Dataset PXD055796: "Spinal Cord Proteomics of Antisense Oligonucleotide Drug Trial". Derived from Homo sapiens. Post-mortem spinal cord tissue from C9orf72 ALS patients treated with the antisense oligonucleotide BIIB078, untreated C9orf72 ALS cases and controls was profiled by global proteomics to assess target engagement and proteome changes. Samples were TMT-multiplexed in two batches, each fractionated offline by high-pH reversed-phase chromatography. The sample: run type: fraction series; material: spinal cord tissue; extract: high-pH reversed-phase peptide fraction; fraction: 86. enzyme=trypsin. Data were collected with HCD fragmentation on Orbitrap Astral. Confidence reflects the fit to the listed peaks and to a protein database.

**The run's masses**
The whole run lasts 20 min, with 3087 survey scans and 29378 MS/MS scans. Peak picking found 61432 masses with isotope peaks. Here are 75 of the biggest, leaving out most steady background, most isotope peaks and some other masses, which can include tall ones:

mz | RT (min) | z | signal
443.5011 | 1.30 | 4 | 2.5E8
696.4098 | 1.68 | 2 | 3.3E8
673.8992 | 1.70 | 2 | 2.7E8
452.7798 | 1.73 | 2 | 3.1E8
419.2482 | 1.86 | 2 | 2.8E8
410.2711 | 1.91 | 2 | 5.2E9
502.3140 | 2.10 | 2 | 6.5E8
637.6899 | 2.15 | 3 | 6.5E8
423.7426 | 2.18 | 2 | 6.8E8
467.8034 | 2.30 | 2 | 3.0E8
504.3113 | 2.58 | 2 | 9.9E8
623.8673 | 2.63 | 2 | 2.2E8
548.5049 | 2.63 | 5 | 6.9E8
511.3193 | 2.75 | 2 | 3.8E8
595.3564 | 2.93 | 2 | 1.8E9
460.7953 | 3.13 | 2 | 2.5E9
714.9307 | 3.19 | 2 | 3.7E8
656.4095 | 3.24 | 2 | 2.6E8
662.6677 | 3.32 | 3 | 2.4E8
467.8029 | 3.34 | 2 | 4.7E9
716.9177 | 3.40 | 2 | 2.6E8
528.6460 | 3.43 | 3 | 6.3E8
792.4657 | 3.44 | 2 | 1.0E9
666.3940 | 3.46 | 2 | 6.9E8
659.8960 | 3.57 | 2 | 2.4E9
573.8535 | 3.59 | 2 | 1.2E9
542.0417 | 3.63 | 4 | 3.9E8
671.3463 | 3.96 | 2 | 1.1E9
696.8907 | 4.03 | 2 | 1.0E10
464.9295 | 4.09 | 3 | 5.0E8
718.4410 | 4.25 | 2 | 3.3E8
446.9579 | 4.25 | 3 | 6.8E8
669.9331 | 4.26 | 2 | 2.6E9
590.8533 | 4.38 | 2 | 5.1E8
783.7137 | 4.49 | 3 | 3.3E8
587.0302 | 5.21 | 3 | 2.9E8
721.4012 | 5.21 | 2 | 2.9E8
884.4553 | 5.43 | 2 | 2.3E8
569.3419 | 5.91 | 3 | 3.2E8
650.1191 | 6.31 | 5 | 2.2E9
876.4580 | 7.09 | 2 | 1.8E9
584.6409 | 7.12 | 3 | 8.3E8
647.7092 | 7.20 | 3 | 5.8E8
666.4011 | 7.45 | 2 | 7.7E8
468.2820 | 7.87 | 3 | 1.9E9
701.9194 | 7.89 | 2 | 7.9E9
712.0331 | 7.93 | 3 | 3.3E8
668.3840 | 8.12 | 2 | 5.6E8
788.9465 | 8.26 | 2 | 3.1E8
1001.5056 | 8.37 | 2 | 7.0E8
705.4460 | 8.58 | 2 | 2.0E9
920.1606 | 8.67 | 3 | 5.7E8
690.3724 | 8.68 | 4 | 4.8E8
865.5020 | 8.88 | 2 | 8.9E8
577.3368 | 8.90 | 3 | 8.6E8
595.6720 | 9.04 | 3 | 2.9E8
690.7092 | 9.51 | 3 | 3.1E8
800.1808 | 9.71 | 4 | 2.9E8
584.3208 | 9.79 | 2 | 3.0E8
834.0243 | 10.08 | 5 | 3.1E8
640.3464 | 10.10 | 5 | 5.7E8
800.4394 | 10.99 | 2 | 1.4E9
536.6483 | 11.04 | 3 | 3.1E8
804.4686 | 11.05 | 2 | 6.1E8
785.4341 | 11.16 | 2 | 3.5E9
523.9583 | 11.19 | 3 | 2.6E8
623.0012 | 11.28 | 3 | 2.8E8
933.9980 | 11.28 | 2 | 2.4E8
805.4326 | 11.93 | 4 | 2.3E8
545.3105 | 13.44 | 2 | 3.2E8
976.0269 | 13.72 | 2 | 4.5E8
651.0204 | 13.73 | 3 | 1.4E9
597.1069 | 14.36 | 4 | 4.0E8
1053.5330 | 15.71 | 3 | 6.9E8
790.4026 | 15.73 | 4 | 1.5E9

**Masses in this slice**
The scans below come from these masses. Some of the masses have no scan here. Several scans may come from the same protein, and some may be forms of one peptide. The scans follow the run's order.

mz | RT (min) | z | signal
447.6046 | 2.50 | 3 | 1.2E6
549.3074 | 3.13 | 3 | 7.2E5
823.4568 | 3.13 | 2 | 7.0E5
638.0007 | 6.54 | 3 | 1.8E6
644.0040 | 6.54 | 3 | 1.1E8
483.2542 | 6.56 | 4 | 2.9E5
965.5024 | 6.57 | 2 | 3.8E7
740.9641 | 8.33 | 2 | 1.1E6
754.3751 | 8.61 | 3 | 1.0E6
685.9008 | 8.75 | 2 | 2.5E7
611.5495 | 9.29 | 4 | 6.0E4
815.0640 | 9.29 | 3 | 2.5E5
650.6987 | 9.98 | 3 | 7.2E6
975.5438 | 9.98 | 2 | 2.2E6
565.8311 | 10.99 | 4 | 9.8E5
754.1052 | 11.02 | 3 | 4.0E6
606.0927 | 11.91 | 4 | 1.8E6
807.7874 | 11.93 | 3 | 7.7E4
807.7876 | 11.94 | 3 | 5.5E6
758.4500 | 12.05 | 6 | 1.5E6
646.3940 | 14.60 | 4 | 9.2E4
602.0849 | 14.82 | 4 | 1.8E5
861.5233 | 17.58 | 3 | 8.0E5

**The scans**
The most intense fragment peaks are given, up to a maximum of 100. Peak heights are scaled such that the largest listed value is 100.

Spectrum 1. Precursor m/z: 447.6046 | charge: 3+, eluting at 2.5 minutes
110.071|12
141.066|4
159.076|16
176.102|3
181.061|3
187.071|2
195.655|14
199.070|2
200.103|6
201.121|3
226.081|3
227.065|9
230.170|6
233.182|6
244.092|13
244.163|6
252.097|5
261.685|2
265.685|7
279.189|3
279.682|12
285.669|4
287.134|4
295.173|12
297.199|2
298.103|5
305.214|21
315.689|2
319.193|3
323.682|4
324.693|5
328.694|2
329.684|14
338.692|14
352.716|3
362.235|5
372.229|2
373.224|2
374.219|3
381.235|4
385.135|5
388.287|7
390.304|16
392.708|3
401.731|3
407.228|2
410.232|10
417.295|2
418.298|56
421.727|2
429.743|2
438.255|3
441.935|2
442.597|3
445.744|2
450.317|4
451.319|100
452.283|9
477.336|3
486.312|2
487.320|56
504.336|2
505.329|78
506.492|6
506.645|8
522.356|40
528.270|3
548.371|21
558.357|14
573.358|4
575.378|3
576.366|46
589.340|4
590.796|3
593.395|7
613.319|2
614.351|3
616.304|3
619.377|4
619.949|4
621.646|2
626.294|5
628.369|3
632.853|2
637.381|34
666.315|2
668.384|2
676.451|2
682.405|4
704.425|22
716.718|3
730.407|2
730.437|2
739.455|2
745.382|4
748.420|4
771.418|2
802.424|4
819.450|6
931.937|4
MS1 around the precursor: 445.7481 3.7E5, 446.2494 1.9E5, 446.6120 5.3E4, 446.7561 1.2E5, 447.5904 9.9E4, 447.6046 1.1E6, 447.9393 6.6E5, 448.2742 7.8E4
Matches: {"(+304.21)-ISAQDAK(+304.21)": "fair"}
From: Enoyl-CoA hydratase, mitochondrial (ECHS1, P30084), if the peptide is right
Peak identities: {"141.066": "internal SA-H2O", "159.076": "internal SA", "187.071": "internal DA", "200.103": "internal AQ", "244.092": "internal QD", "261.685": "y2^2+", "287.134": "internal SAQ", "305.214": "cleaved tag", "319.193": "y3^2+", "374.219": "y4-H2O^2+", "390.304": "a1", "410.232": "y5-NH3^2+", "418.298": "b1", "451.319": "y1", "477.336": "a2", "487.320": "b2-H2O", "505.329": "b2", "522.356": "y2", "548.371": "a3", "558.357": "b3-H2O", "576.366": "b3", "619.377": "y3-H2O", "637.381": "y3", "704.425": "b4", "748.420": "y4-NH3", "802.424": "b5-NH3", "819.450": "b5"}

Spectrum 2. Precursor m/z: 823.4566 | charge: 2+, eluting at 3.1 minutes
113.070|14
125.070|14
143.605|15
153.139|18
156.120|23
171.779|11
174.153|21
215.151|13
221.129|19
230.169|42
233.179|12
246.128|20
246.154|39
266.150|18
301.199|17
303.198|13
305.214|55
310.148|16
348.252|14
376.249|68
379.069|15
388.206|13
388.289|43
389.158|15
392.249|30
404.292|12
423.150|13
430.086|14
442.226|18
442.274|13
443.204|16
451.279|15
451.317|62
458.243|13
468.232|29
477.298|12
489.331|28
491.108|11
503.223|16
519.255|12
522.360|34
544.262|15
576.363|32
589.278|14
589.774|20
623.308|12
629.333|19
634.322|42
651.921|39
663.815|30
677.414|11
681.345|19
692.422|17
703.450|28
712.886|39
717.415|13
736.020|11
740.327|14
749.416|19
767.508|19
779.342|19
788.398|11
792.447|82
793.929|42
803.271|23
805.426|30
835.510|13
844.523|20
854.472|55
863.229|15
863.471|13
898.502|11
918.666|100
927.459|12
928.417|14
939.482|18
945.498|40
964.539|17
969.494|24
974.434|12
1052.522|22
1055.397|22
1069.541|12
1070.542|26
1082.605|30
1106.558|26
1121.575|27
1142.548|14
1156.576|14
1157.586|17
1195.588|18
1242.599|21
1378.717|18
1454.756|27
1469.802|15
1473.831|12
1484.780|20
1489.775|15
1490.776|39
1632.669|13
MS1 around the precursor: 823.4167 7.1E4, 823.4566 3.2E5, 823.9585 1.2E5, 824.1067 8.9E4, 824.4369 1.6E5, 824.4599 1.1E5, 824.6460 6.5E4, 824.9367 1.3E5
Matches: {"(+304.21)-ALSTDATC(+57.02)AK(+304.21)": "firm"}
From: Ephrin type-A receptor 4 (EPHA4, P54764)
Peak identities: {"305.214": "cleaved tag", "348.252": "a1", "376.249": "b1", "451.317": "y1", "489.331": "b2", "522.360": "y2", "576.363": "b3", "677.414": "b4", "792.447": "b5", "854.472": "y5", "863.471": "b6", "964.539": "b7", "969.494": "y6", "1052.522": "y7-H2O", "1070.542": "y7", "1106.558": "b8-H2O", "1157.586": "y8", "1195.588": "b9"}

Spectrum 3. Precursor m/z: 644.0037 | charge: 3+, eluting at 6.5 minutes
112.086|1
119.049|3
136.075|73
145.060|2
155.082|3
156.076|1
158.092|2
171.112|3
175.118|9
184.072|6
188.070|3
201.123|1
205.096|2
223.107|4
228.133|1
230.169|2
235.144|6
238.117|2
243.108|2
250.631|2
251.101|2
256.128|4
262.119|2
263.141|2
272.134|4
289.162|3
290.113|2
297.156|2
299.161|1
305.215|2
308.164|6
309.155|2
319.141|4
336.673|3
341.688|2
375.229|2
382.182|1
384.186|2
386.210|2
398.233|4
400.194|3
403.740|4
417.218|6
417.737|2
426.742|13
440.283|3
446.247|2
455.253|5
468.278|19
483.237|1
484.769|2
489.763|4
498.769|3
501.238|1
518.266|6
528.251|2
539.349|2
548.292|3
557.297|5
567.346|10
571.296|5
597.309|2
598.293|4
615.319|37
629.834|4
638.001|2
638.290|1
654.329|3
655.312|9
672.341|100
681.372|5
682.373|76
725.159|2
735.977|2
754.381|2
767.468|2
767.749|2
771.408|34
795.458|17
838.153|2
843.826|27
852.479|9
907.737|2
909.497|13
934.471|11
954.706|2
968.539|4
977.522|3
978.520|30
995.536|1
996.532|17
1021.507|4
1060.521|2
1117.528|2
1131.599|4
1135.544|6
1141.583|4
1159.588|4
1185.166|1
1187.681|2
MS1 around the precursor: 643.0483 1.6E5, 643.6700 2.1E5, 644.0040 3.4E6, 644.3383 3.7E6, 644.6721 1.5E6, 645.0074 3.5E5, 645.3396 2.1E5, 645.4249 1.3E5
Matches: {"(+304.21)-YVDLGGSYVGPTQNR": "firm"}
From: Amine oxidase [flavin-containing] B (MAOB, P27338)
Peak identities: {"112.086": "immonium R-NH3", "136.075": "immonium Y", "145.060": "internal GS", "155.082": "internal GP", "158.092": "y1-NH3", "171.112": "internal LG", "175.118": "y1", "223.107": "internal SY-CO", "228.133": "internal LGG", "235.144": "internal YV-CO", "238.117": "internal GPT-H2O", "243.108": "internal QN", "250.631": "y4-H2O^2+", "251.101": "internal SY", "256.128": "internal GPT", "263.141": "internal YV", "272.134": "y2-NH3", "289.162": "y2", "299.161": "y5-H2O^2+", "305.215": "cleaved tag", "308.164": "y5^2+", "336.673": "y6^2+", "384.186": "internal GPTQ", "386.210": "y7^2+", "400.194": "y3-NH3", "417.218": "y3", "440.283": "a1", "468.278": "b1", "501.238": "y4-NH3", "518.266": "y4", "539.349": "a2", "567.346": "b2", "597.309": "y5-H2O", "598.293": "y5-NH3", "615.319": "y5", "638.001": "precursor-H2O^3+", "654.329": "y6-H2O", "655.312": "y6-NH3", "672.341": "y6", "682.373": "b3", "754.381": "y7-NH3", "771.408": "y7", "795.458": "b4", "852.479": "b5", "909.497": "b6", "934.471": "y8", "968.539": "a7", "978.520": "b7-H2O", "996.532": "b7", "1021.507": "y9", "1060.521": "y10-H2O", "1117.528": "y11-H2O", "1131.599": "a8", "1135.544": "y11", "1141.583": "b8-H2O", "1159.588": "b8"}

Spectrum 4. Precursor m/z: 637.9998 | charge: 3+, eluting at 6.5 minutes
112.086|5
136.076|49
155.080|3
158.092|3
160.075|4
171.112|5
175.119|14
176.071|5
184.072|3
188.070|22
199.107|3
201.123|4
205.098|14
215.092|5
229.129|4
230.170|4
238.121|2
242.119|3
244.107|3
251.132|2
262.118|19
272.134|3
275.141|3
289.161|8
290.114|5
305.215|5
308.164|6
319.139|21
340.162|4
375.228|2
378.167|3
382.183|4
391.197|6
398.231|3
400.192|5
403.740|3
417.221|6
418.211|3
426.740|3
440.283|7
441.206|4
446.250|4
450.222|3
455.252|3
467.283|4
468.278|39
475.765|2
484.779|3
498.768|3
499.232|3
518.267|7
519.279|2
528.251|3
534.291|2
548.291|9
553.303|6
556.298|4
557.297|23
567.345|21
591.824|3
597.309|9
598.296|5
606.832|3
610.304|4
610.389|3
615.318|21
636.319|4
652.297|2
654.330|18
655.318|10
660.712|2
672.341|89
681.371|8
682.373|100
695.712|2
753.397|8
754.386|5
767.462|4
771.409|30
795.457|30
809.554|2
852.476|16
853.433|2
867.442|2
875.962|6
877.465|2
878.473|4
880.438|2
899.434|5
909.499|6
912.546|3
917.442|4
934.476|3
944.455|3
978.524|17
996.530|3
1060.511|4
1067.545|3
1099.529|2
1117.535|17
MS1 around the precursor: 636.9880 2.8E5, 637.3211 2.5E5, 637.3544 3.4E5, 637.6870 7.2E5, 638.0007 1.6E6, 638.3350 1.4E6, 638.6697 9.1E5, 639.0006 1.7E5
Relative to scan 3, the neutral mass is about 18.01 Da lighter. Shared peaks include scan 3's y2, y3, y4, y5, y5^2+, y6, y7 and y8. Moved by the same mass: that scan's b7 to 978.524, y11 to 1117.535.
Matches: {"(+304.21)-YVDLGGS(-18.01)YVGPTQNR": "good"}
From: Amine oxidase [flavin-containing] B (MAOB, P27338)
Peak identities: {"112.086": "immonium R-NH3", "136.076": "immonium Y", "155.080": "internal GP", "158.092": "y1-NH3", "171.112": "internal LG", "175.119": "y1", "184.072": "internal GGS(-18.01)", "199.107": "internal PT", "272.134": "y2-NH3", "289.161": "y2", "290.114": "internal GS(-18.01)Y", "305.215": "cleaved tag", "308.164": "y5^2+", "400.192": "y3-NH3", "417.221": "y3", "440.283": "a1", "441.206": "internal PTQN", "468.278": "b1", "518.267": "y4", "567.345": "b2", "597.309": "y5-H2O", "598.296": "y5-NH3", "615.318": "y5", "654.330": "y6-H2O", "655.318": "y6-NH3", "672.341": "y6", "682.373": "b3", "753.397": "y7-H2O", "754.386": "y7-NH3", "767.462": "a4", "771.409": "y7", "795.457": "b4", "852.476": "b5", "909.499": "b6", "917.442": "y8-NH3", "934.476": "y8", "978.524": "b7", "1060.511": "y10", "1099.529": "y11-H2O", "1117.535": "y11"}

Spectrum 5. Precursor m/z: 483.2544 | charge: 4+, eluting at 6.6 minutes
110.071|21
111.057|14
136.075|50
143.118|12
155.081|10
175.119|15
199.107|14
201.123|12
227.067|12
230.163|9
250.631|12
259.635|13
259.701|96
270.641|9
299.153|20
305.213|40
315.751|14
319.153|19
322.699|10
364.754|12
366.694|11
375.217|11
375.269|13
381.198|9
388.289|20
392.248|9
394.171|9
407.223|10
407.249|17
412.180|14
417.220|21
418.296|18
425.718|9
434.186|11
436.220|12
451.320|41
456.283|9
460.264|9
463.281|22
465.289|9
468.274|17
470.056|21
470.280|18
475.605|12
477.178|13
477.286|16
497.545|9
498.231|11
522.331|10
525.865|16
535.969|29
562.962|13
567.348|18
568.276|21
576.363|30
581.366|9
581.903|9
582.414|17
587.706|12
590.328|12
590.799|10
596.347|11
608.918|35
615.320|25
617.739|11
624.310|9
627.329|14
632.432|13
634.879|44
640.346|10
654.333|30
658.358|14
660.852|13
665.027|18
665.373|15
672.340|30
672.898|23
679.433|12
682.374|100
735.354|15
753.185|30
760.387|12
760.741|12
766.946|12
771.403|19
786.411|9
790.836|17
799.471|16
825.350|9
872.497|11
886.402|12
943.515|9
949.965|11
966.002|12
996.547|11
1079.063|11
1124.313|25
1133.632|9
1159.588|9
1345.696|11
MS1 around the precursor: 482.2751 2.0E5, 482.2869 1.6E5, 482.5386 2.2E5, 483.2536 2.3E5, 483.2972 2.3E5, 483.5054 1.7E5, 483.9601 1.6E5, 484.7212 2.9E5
The same neutral mass as scan 3, in a different charge state and at about the same time. Recurring here: that scan's b3, b7, b8, y1, y3, y5, y6 and y7.
Matches: {"(+304.21)-YVDLGGSYVGPTQNR": "firm"}
From: Amine oxidase [flavin-containing] B (MAOB, P27338)
Peak identities: {"136.075": "immonium Y", "175.119": "y1", "250.631": "y4-H2O^2+", "259.635": "y4^2+", "305.213": "cleaved tag", "417.220": "y3", "468.274": "b1", "567.348": "b2", "568.276": "y11^2+", "615.320": "y5", "654.333": "y6-H2O", "672.340": "y6", "682.374": "b3", "771.403": "y7", "996.547": "b7", "1159.588": "b8"}

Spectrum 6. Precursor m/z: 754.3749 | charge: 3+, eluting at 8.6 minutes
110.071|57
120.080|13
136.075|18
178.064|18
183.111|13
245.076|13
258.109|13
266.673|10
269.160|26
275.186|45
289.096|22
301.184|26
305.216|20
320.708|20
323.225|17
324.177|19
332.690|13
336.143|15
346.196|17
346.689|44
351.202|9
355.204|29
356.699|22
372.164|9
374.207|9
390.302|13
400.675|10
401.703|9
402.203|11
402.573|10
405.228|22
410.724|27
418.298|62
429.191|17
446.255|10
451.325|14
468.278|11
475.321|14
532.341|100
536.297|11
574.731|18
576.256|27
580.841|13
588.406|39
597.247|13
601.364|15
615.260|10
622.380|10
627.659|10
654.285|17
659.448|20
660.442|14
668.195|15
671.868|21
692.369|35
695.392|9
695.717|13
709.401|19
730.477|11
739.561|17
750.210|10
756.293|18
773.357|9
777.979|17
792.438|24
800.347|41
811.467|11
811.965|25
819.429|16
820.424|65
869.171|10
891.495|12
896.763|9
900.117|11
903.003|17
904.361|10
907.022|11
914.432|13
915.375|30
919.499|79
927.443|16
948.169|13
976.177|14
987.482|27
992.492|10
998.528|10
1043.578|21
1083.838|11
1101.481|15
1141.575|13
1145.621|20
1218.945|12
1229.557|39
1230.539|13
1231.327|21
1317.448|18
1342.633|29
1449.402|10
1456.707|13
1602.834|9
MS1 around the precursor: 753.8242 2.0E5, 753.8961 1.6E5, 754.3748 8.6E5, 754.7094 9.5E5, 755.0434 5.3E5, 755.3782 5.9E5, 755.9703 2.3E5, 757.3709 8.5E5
Matches: {"(+304.21)-LNC(+57.02)QVIGASVDSHFC(+57.02)HL": "firm"}
From: Peroxiredoxin-1 (PRDX1, Q06830)
Peak identities: {"110.071": "immonium H", "120.080": "immonium F", "269.160": "y2", "305.216": "cleaved tag", "372.164": "internal SHF", "390.302": "a1", "400.675": "y6^2+", "418.298": "b1", "429.191": "y3", "532.341": "b2", "576.256": "y4", "615.260": "y11^2+", "692.369": "b3", "792.438": "a4", "800.347": "y6", "820.424": "b4", "915.375": "y7", "919.499": "b5", "1101.481": "y9", "1342.633": "y12"}

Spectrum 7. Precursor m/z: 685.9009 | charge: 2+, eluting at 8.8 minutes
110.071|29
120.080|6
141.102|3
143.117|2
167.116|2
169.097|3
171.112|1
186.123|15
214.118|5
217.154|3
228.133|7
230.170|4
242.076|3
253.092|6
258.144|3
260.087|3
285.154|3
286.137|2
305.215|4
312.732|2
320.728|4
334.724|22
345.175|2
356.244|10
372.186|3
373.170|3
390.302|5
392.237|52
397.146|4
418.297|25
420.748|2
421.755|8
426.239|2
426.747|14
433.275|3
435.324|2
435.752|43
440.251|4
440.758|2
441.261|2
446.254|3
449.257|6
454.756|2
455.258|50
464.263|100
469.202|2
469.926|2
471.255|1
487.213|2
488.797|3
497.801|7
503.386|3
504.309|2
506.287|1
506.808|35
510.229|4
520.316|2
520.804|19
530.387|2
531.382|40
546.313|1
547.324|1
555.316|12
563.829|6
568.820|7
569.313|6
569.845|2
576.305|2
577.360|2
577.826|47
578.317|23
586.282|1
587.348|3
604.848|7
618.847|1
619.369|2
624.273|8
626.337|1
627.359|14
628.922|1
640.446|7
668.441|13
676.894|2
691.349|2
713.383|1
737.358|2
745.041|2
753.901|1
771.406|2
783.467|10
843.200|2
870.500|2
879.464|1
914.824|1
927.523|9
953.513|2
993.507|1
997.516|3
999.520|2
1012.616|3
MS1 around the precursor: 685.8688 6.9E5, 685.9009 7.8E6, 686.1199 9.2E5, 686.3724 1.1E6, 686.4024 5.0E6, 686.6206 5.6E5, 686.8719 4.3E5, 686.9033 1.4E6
Matches: {"(+304.21)-LLHDSGLNVV": "firm"}
From: Amine oxidase [flavin-containing] B (MAOB, P27338)
Peak identities: {"110.071": "immonium H", "143.117": "internal GL-CO", "171.112": "internal GL", "186.123": "internal NV-CO", "214.118": "internal NV", "217.154": "y2", "228.133": "internal LN", "242.076": "internal DSG-H2O", "253.092": "internal HD", "258.144": "internal SGL", "260.087": "internal DSG", "285.154": "internal GLN", "305.215": "cleaved tag", "372.186": "internal SGLN", "373.170": "internal DSGL", "390.302": "a1", "397.146": "internal HDSG", "418.297": "b1", "426.747": "b5-H2O^2+", "435.752": "b5^2+", "455.258": "b6-H2O^2+", "464.263": "b6^2+", "503.386": "a2", "520.804": "b7^2+", "531.382": "b2", "568.820": "b8-H2O^2+", "569.313": "b8-NH3^2+", "577.826": "b8^2+", "618.847": "b9-NH3^2+", "627.359": "b9^2+", "640.446": "a3", "668.441": "b3", "676.894": "precursor-H2O^2+", "783.467": "b4", "870.500": "b5", "927.523": "b6", "953.513": "y9"}

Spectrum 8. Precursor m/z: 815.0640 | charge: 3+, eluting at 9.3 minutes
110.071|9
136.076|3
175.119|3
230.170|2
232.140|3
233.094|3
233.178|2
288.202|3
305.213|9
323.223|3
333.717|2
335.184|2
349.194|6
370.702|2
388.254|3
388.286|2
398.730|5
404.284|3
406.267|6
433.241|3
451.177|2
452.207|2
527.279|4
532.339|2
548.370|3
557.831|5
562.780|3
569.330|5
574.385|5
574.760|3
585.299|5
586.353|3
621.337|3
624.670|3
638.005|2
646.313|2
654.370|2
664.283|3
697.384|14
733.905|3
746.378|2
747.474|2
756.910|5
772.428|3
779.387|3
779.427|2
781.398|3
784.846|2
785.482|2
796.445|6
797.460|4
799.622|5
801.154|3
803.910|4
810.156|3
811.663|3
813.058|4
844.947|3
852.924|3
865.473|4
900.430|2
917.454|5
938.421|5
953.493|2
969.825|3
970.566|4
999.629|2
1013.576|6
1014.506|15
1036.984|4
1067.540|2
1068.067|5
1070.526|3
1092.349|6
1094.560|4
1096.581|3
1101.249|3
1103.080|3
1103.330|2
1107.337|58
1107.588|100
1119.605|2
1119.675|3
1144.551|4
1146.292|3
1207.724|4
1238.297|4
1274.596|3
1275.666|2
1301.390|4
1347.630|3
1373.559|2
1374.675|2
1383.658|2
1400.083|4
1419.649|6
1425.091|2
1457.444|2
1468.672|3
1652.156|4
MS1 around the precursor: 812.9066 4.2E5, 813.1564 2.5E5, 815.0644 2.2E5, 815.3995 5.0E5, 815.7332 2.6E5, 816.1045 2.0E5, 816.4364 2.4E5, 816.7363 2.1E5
Matches: {"(+304.21)-TYQVC(+57.02)NVMEPSQNNWLR": "good"}
From: Ephrin type-A receptor 4 (EPHA4, P54764)
Peak identities: {"136.076": "immonium Y", "175.119": "y1", "288.202": "y2", "305.213": "cleaved tag", "406.267": "b1", "569.330": "b2", "697.384": "b3", "779.427": "b4-NH3", "796.445": "b4", "900.430": "y7-NH3", "917.454": "y7", "1014.506": "y8", "1070.526": "b6", "1274.596": "y10"}

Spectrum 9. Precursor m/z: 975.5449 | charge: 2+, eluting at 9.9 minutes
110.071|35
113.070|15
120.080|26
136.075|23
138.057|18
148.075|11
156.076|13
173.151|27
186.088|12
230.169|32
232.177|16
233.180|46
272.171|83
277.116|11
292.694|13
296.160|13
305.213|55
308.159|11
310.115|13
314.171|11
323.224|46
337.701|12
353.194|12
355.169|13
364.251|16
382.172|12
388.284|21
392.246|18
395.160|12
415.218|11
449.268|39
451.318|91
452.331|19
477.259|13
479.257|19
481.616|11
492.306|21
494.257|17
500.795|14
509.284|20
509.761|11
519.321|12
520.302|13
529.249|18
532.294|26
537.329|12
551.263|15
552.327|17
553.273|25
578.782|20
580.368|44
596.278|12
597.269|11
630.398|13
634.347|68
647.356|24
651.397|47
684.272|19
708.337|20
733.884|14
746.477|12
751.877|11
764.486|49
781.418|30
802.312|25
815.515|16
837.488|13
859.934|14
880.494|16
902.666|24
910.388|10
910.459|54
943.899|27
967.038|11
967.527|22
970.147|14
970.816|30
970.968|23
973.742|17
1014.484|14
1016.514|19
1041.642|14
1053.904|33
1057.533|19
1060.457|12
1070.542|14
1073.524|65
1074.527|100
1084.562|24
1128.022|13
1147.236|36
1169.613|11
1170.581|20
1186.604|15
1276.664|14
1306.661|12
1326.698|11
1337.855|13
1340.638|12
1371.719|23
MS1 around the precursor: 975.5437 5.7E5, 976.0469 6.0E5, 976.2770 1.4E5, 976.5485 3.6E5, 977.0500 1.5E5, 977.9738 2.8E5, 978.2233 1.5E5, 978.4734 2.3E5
Matches: {"(+304.21)-SGANFEYIIAEK(+304.21)": "firm"}
From: Enoyl-CoA hydratase, mitochondrial (ECHS1, P30084)
Peak identities: {"120.080": "immonium F", "136.075": "immonium Y", "296.160": "internal IAE-H2O", "305.213": "cleaved tag", "314.171": "internal IAE", "364.251": "a1", "392.246": "b1", "449.268": "b2", "451.318": "y1", "492.306": "a3", "520.302": "b3", "580.368": "y2", "634.347": "b4", "651.397": "y3", "746.477": "y4-H2O", "764.486": "y4", "781.418": "b5", "910.459": "b6", "967.038": "precursor-NH3^2+", "1073.524": "b7", "1186.604": "b8"}

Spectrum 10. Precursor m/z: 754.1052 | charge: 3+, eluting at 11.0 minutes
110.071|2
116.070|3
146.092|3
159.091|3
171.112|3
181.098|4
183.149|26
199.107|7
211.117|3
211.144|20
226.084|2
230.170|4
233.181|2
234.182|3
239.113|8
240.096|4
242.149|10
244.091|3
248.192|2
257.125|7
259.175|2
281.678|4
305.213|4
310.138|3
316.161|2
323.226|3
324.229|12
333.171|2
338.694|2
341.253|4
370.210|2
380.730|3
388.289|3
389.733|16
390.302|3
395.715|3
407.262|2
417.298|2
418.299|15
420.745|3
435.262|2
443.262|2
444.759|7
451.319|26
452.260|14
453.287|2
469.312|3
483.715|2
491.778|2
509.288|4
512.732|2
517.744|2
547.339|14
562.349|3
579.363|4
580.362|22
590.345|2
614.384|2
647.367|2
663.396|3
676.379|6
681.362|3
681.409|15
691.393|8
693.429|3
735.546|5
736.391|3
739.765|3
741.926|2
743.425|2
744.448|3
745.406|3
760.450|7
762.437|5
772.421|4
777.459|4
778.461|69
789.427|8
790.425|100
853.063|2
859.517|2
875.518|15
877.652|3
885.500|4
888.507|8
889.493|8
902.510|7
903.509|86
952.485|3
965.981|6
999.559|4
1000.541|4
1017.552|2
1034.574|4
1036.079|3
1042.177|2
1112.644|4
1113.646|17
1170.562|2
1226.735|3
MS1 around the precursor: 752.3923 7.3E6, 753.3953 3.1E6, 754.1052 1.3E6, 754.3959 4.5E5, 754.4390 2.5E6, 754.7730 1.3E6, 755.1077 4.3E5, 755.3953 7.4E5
Matches: {"(+304.21)-LEENLPILQQPTEK(+304.21)": "firm"}
From: Perilipin-3 (PLIN3, O60664)
Peak identities: {"171.112": "internal PT-CO", "181.098": "internal PT-H2O", "183.149": "internal LP-CO", "199.107": "internal PT", "211.144": "internal LP", "226.084": "internal EN-H2O", "242.149": "internal LQ", "244.091": "internal EN", "257.125": "internal QQ", "281.678": "y2-H2O^2+", "305.213": "cleaved tag", "324.229": "internal LPI", "370.210": "internal LQQ", "380.730": "y4-H2O^2+", "389.733": "y4^2+", "390.302": "a1", "418.299": "b1", "444.759": "y5-H2O^2+", "451.319": "y1", "547.339": "b2", "562.349": "y2-H2O", "580.362": "y2", "663.396": "y3-H2O", "676.379": "b3", "681.409": "y3", "760.450": "y4-H2O", "772.421": "b4-H2O", "778.461": "y4", "790.425": "b4", "875.518": "a5", "885.500": "b5-H2O", "888.507": "y5-H2O", "889.493": "y5-NH3", "903.509": "b5", "1017.552": "y6-NH3", "1034.574": "y6", "1113.646": "b7", "1226.735": "b8"}

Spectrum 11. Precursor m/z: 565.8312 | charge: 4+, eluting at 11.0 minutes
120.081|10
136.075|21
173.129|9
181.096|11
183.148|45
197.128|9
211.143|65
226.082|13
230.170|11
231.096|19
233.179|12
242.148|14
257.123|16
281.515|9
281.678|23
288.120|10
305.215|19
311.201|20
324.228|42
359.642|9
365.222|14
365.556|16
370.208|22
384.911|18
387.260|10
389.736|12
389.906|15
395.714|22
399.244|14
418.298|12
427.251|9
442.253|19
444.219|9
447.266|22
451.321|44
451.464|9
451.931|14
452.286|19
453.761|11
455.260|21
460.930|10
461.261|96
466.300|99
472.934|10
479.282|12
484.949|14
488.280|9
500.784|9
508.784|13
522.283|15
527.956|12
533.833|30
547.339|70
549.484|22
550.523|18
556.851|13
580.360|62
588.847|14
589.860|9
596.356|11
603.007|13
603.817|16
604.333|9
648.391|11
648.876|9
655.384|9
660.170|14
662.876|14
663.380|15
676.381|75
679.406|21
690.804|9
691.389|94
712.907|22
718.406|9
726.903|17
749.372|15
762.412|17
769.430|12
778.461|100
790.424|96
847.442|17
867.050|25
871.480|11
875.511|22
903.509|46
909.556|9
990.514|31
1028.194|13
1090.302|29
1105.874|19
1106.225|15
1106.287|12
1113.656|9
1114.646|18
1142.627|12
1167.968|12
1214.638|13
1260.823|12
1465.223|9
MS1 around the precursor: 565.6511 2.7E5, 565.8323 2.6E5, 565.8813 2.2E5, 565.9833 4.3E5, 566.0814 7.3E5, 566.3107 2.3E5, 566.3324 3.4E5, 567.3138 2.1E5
The same neutral mass as scan 10, in a different charge state and at about the same time. The peaks in common include scan 10's b3, b4, b5, b7, y1, y2, y4 and y4^2+.
Matches: {"(+304.21)-LEENLPILQQPTEK(+304.21)": "firm"}
From: Perilipin-3 (PLIN3, O60664)
Peak identities: {"281.678": "y2-H2O^2+", "305.215": "cleaved tag", "324.228": "internal LPI", "370.208": "internal LQQ", "389.736": "y4^2+", "418.298": "b1", "451.321": "y1", "452.286": "internal PILQ", "453.761": "y5^2+", "508.784": "y6-H2O^2+", "547.339": "b2", "580.360": "y2", "648.391": "a3", "676.381": "b3", "679.406": "y9^2+", "778.461": "y4", "790.424": "b4", "875.511": "a5", "903.509": "b5", "1113.656": "b7"}

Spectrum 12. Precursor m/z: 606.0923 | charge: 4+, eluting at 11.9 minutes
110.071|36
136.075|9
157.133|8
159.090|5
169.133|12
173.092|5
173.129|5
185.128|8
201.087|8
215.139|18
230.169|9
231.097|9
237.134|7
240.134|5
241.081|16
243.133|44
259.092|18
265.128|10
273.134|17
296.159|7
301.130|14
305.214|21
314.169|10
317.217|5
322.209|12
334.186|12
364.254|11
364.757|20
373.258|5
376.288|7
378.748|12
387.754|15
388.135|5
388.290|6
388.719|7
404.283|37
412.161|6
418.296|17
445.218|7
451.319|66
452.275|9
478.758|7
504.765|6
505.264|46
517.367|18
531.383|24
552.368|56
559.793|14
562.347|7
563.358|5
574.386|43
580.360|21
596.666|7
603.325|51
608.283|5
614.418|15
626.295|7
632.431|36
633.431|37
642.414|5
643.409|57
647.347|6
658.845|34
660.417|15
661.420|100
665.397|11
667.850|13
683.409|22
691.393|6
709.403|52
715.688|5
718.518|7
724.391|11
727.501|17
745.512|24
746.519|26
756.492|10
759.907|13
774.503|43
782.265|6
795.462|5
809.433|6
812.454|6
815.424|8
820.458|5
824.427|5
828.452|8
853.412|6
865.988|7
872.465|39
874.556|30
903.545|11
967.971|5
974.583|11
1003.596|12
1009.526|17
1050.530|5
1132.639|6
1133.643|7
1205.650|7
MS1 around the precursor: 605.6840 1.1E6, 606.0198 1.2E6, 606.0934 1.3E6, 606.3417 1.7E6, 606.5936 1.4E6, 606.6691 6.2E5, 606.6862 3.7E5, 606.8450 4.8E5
Matches: {"(+304.21)-VLGSLEALEPVHYEEK(+304.21)": "firm"}
From: Amine oxidase [flavin-containing] B (MAOB, P27338)
Peak identities: {"110.071": "immonium H", "136.075": "immonium Y", "157.133": "internal AL-CO", "173.092": "internal EA-CO", "185.128": "internal AL", "201.087": "internal EA", "215.139": "internal LE-CO", "231.097": "internal EE-CO", "237.134": "internal VH", "241.081": "internal EE-H2O", "243.133": "internal LE", "259.092": "internal EE", "273.134": "internal HY-CO", "296.159": "internal LEA-H2O", "301.130": "internal HY", "305.214": "cleaved tag", "314.169": "internal LEA", "334.186": "internal PVH", "376.288": "a1", "404.283": "b1", "451.319": "y1", "505.264": "y5^2+", "517.367": "b2", "562.347": "y2-H2O", "574.386": "b3", "580.360": "y2", "603.325": "y7^2+", "626.295": "internal PVHYE", "643.409": "b4-H2O", "658.845": "y8-H2O^2+", "661.420": "b4", "667.850": "y8^2+", "691.393": "y3-H2O", "709.403": "y3", "724.391": "y9^2+", "756.492": "b5-H2O", "759.907": "y10^2+", "774.503": "b5", "815.424": "y11-H2O^2+", "824.427": "y11^2+", "872.465": "y4", "903.545": "b6", "974.583": "b7", "1009.526": "y5", "1205.650": "y7"}
Probably co-isolated: (+304.21)-LITLEEEMTK(+304.21), charge 3, m/z 605.69; its peaks: b2 531.383, y2 552.368, b3 632.431, y3 683.409, b4 745.512, y4 812.454, b5 874.556, b6 1003.596, b7 1132.639

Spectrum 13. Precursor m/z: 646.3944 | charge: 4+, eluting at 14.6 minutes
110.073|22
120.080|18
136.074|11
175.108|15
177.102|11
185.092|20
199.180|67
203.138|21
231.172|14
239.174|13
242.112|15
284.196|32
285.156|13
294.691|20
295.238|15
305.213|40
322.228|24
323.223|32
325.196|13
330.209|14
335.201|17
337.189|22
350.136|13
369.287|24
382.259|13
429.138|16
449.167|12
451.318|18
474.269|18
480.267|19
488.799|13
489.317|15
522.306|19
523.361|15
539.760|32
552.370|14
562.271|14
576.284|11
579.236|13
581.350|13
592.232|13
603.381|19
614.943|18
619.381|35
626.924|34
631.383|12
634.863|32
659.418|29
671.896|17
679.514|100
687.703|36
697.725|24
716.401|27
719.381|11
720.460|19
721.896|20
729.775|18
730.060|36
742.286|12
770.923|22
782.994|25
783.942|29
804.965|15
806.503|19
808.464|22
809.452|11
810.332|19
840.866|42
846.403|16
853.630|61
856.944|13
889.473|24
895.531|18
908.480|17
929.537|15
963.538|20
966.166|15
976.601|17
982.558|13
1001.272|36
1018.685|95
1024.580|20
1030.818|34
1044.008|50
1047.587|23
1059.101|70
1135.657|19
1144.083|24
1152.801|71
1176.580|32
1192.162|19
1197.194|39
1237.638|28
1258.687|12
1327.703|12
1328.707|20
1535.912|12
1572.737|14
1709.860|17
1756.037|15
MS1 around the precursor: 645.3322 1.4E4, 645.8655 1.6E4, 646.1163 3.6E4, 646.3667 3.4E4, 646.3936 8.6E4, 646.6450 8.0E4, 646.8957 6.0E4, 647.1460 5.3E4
Matches: {"(+304.21)-LIGLTTIFSATALGFLAHK(+304.21)": "good"}
From: Amine oxidase [flavin-containing] B (MAOB, P27338)
Peak identities: {"110.073": "immonium H", "120.080": "immonium F", "294.691": "y2^2+", "305.213": "cleaved tag", "330.209": "y3^2+", "451.318": "y1", "488.799": "y6^2+", "631.383": "y9^2+", "659.418": "y3", "783.942": "y12^2+", "976.601": "y6"}

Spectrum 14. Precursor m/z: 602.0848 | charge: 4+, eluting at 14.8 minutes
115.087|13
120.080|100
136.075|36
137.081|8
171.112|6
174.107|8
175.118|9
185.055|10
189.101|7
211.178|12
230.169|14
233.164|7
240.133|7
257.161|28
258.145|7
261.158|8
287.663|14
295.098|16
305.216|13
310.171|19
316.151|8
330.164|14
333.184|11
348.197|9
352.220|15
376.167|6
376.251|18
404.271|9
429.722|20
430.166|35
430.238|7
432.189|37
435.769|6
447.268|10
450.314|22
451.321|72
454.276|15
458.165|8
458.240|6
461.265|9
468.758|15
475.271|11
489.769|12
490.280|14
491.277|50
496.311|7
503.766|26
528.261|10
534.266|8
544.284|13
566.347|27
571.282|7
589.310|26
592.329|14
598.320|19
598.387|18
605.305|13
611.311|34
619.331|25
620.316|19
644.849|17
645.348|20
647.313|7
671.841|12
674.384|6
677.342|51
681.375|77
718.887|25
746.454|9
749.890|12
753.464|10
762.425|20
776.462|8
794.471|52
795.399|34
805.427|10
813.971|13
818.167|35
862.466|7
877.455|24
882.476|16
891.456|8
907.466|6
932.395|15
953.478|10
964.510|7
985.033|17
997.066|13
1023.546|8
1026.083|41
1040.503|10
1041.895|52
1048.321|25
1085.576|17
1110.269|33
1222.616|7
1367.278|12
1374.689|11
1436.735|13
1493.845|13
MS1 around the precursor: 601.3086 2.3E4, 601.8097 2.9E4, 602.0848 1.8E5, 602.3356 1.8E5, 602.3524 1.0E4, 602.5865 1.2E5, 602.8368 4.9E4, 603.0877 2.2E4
Matches: {"(+304.21)-ADEGISFRGLFIIDDK(+304.21) picked at isotope +1": "good"}
From: Peroxiredoxin-1 (PRDX1, Q06830)
Peak identities: {"120.080": "immonium F", "240.133": "internal GIS-H2O", "258.145": "internal GIS", "305.216": "cleaved tag", "376.251": "b1", "451.321": "y1", "454.276": "y5^2+", "491.277": "b2", "566.347": "y2", "592.329": "a3", "619.331": "b9^2+", "620.316": "b3", "677.342": "b4", "681.375": "y3", "776.462": "y4-H2O", "794.471": "y4", "877.455": "b6"}

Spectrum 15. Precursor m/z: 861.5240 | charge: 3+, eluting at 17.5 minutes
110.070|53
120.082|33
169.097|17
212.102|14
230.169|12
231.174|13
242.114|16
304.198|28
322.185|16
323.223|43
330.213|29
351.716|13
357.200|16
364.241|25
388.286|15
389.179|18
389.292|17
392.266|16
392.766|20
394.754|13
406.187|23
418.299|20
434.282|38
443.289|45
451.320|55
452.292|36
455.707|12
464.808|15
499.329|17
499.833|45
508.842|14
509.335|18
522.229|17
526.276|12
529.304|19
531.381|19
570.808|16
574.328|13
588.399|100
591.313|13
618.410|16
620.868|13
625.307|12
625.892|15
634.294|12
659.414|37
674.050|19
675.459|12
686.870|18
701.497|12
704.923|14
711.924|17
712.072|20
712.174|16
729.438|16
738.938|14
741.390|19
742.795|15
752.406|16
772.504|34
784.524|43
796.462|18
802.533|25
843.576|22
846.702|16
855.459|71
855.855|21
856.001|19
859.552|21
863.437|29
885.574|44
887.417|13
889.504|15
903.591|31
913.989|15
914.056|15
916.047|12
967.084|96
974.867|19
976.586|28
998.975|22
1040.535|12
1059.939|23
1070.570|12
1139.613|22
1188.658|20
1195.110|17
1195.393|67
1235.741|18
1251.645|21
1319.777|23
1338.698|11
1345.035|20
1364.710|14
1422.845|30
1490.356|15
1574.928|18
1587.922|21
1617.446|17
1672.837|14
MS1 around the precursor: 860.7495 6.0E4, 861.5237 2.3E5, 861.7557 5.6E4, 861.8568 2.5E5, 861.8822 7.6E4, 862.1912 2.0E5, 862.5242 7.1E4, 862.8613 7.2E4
The same neutral mass as scan 13, in a different charge state, but 3 min later. Recurring here: that scan's y1, y3, y3^2+ and y6.
Matches: {"(+304.21)-LIGLTTIFSATALGFLAHK(+304.21)": "firm"}
From: Amine oxidase [flavin-containing] B (MAOB, P27338)
Peak identities: {"110.070": "immonium H", "120.082": "immonium F", "322.185": "internal LAH", "330.213": "y3^2+", "418.299": "b1", "451.320": "y1", "531.381": "b2", "588.399": "b3", "659.414": "y3", "701.497": "b4", "772.504": "y4", "784.524": "b5-H2O", "802.533": "b5", "855.855": "precursor-NH3^3+", "885.574": "b6-H2O", "903.591": "b6", "976.586": "y6", "1422.845": "b11"}

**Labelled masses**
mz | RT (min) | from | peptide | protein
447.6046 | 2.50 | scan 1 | (+304.21)-ISAQDAK(+304.21) (uncertain) | ECHS1, if the peptide is right
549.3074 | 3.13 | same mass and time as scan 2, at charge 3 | (+304.21)-ALSTDATC(+57.02)AK(+304.21) | EPHA4
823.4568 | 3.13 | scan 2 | (+304.21)-ALSTDATC(+57.02)AK(+304.21) | EPHA4
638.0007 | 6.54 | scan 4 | (+304.21)-YVDLGGS(-18.01)YVGPTQNR | MAOB
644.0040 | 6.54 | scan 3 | (+304.21)-YVDLGGSYVGPTQNR | MAOB
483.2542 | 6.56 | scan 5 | (+304.21)-YVDLGGSYVGPTQNR | MAOB
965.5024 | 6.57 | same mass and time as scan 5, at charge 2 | (+304.21)-YVDLGGSYVGPTQNR | MAOB
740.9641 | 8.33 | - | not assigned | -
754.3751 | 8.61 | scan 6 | (+304.21)-LNC(+57.02)QVIGASVDSHFC(+57.02)HL | PRDX1
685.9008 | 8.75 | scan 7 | (+304.21)-LLHDSGLNVV | MAOB
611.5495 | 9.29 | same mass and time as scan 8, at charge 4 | (+304.21)-TYQVC(+57.02)NVMEPSQNNWLR | EPHA4
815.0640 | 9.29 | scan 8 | (+304.21)-TYQVC(+57.02)NVMEPSQNNWLR | EPHA4
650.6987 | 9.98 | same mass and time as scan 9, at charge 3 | (+304.21)-SGANFEYIIAEK(+304.21) | ECHS1
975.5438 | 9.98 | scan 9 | (+304.21)-SGANFEYIIAEK(+304.21) | ECHS1
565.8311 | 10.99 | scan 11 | (+304.21)-LEENLPILQQPTEK(+304.21) | PLIN3
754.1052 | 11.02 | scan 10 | (+304.21)-LEENLPILQQPTEK(+304.21) | PLIN3
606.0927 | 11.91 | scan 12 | (+304.21)-VLGSLEALEPVHYEEK(+304.21) | MAOB
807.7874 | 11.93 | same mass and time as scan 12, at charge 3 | (+304.21)-VLGSLEALEPVHYEEK(+304.21) | MAOB
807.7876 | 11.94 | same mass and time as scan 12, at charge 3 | (+304.21)-VLGSLEALEPVHYEEK(+304.21) | MAOB
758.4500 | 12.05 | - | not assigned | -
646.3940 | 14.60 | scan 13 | (+304.21)-LIGLTTIFSATALGFLAHK(+304.21) | MAOB
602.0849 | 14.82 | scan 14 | (+304.21)-ADEGISFRGLFIIDDK(+304.21) picked at isotope +1 | PRDX1
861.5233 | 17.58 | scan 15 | (+304.21)-LIGLTTIFSATALGFLAHK(+304.21) | MAOB

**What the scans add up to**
- Scans 2 and 8: 2 peptides of Ephrin type-A receptor 4 (EPHA4, P54764). These scans cover residues 69-85 and 283-292 of its 986 residues.
- Scans 3, 4, 5, 7, 12, 13 and 15: 4 peptides of Amine oxidase [flavin-containing] B (MAOB, P27338). These scans cover residues 22-31, 53-67, 371-386 and 495-513 of its 520 residues.
- Scans 6 and 14: 2 peptides of Peroxiredoxin-1 (PRDX1, Q06830). These scans cover residues 69-85 and 121-136 of its 199 residues.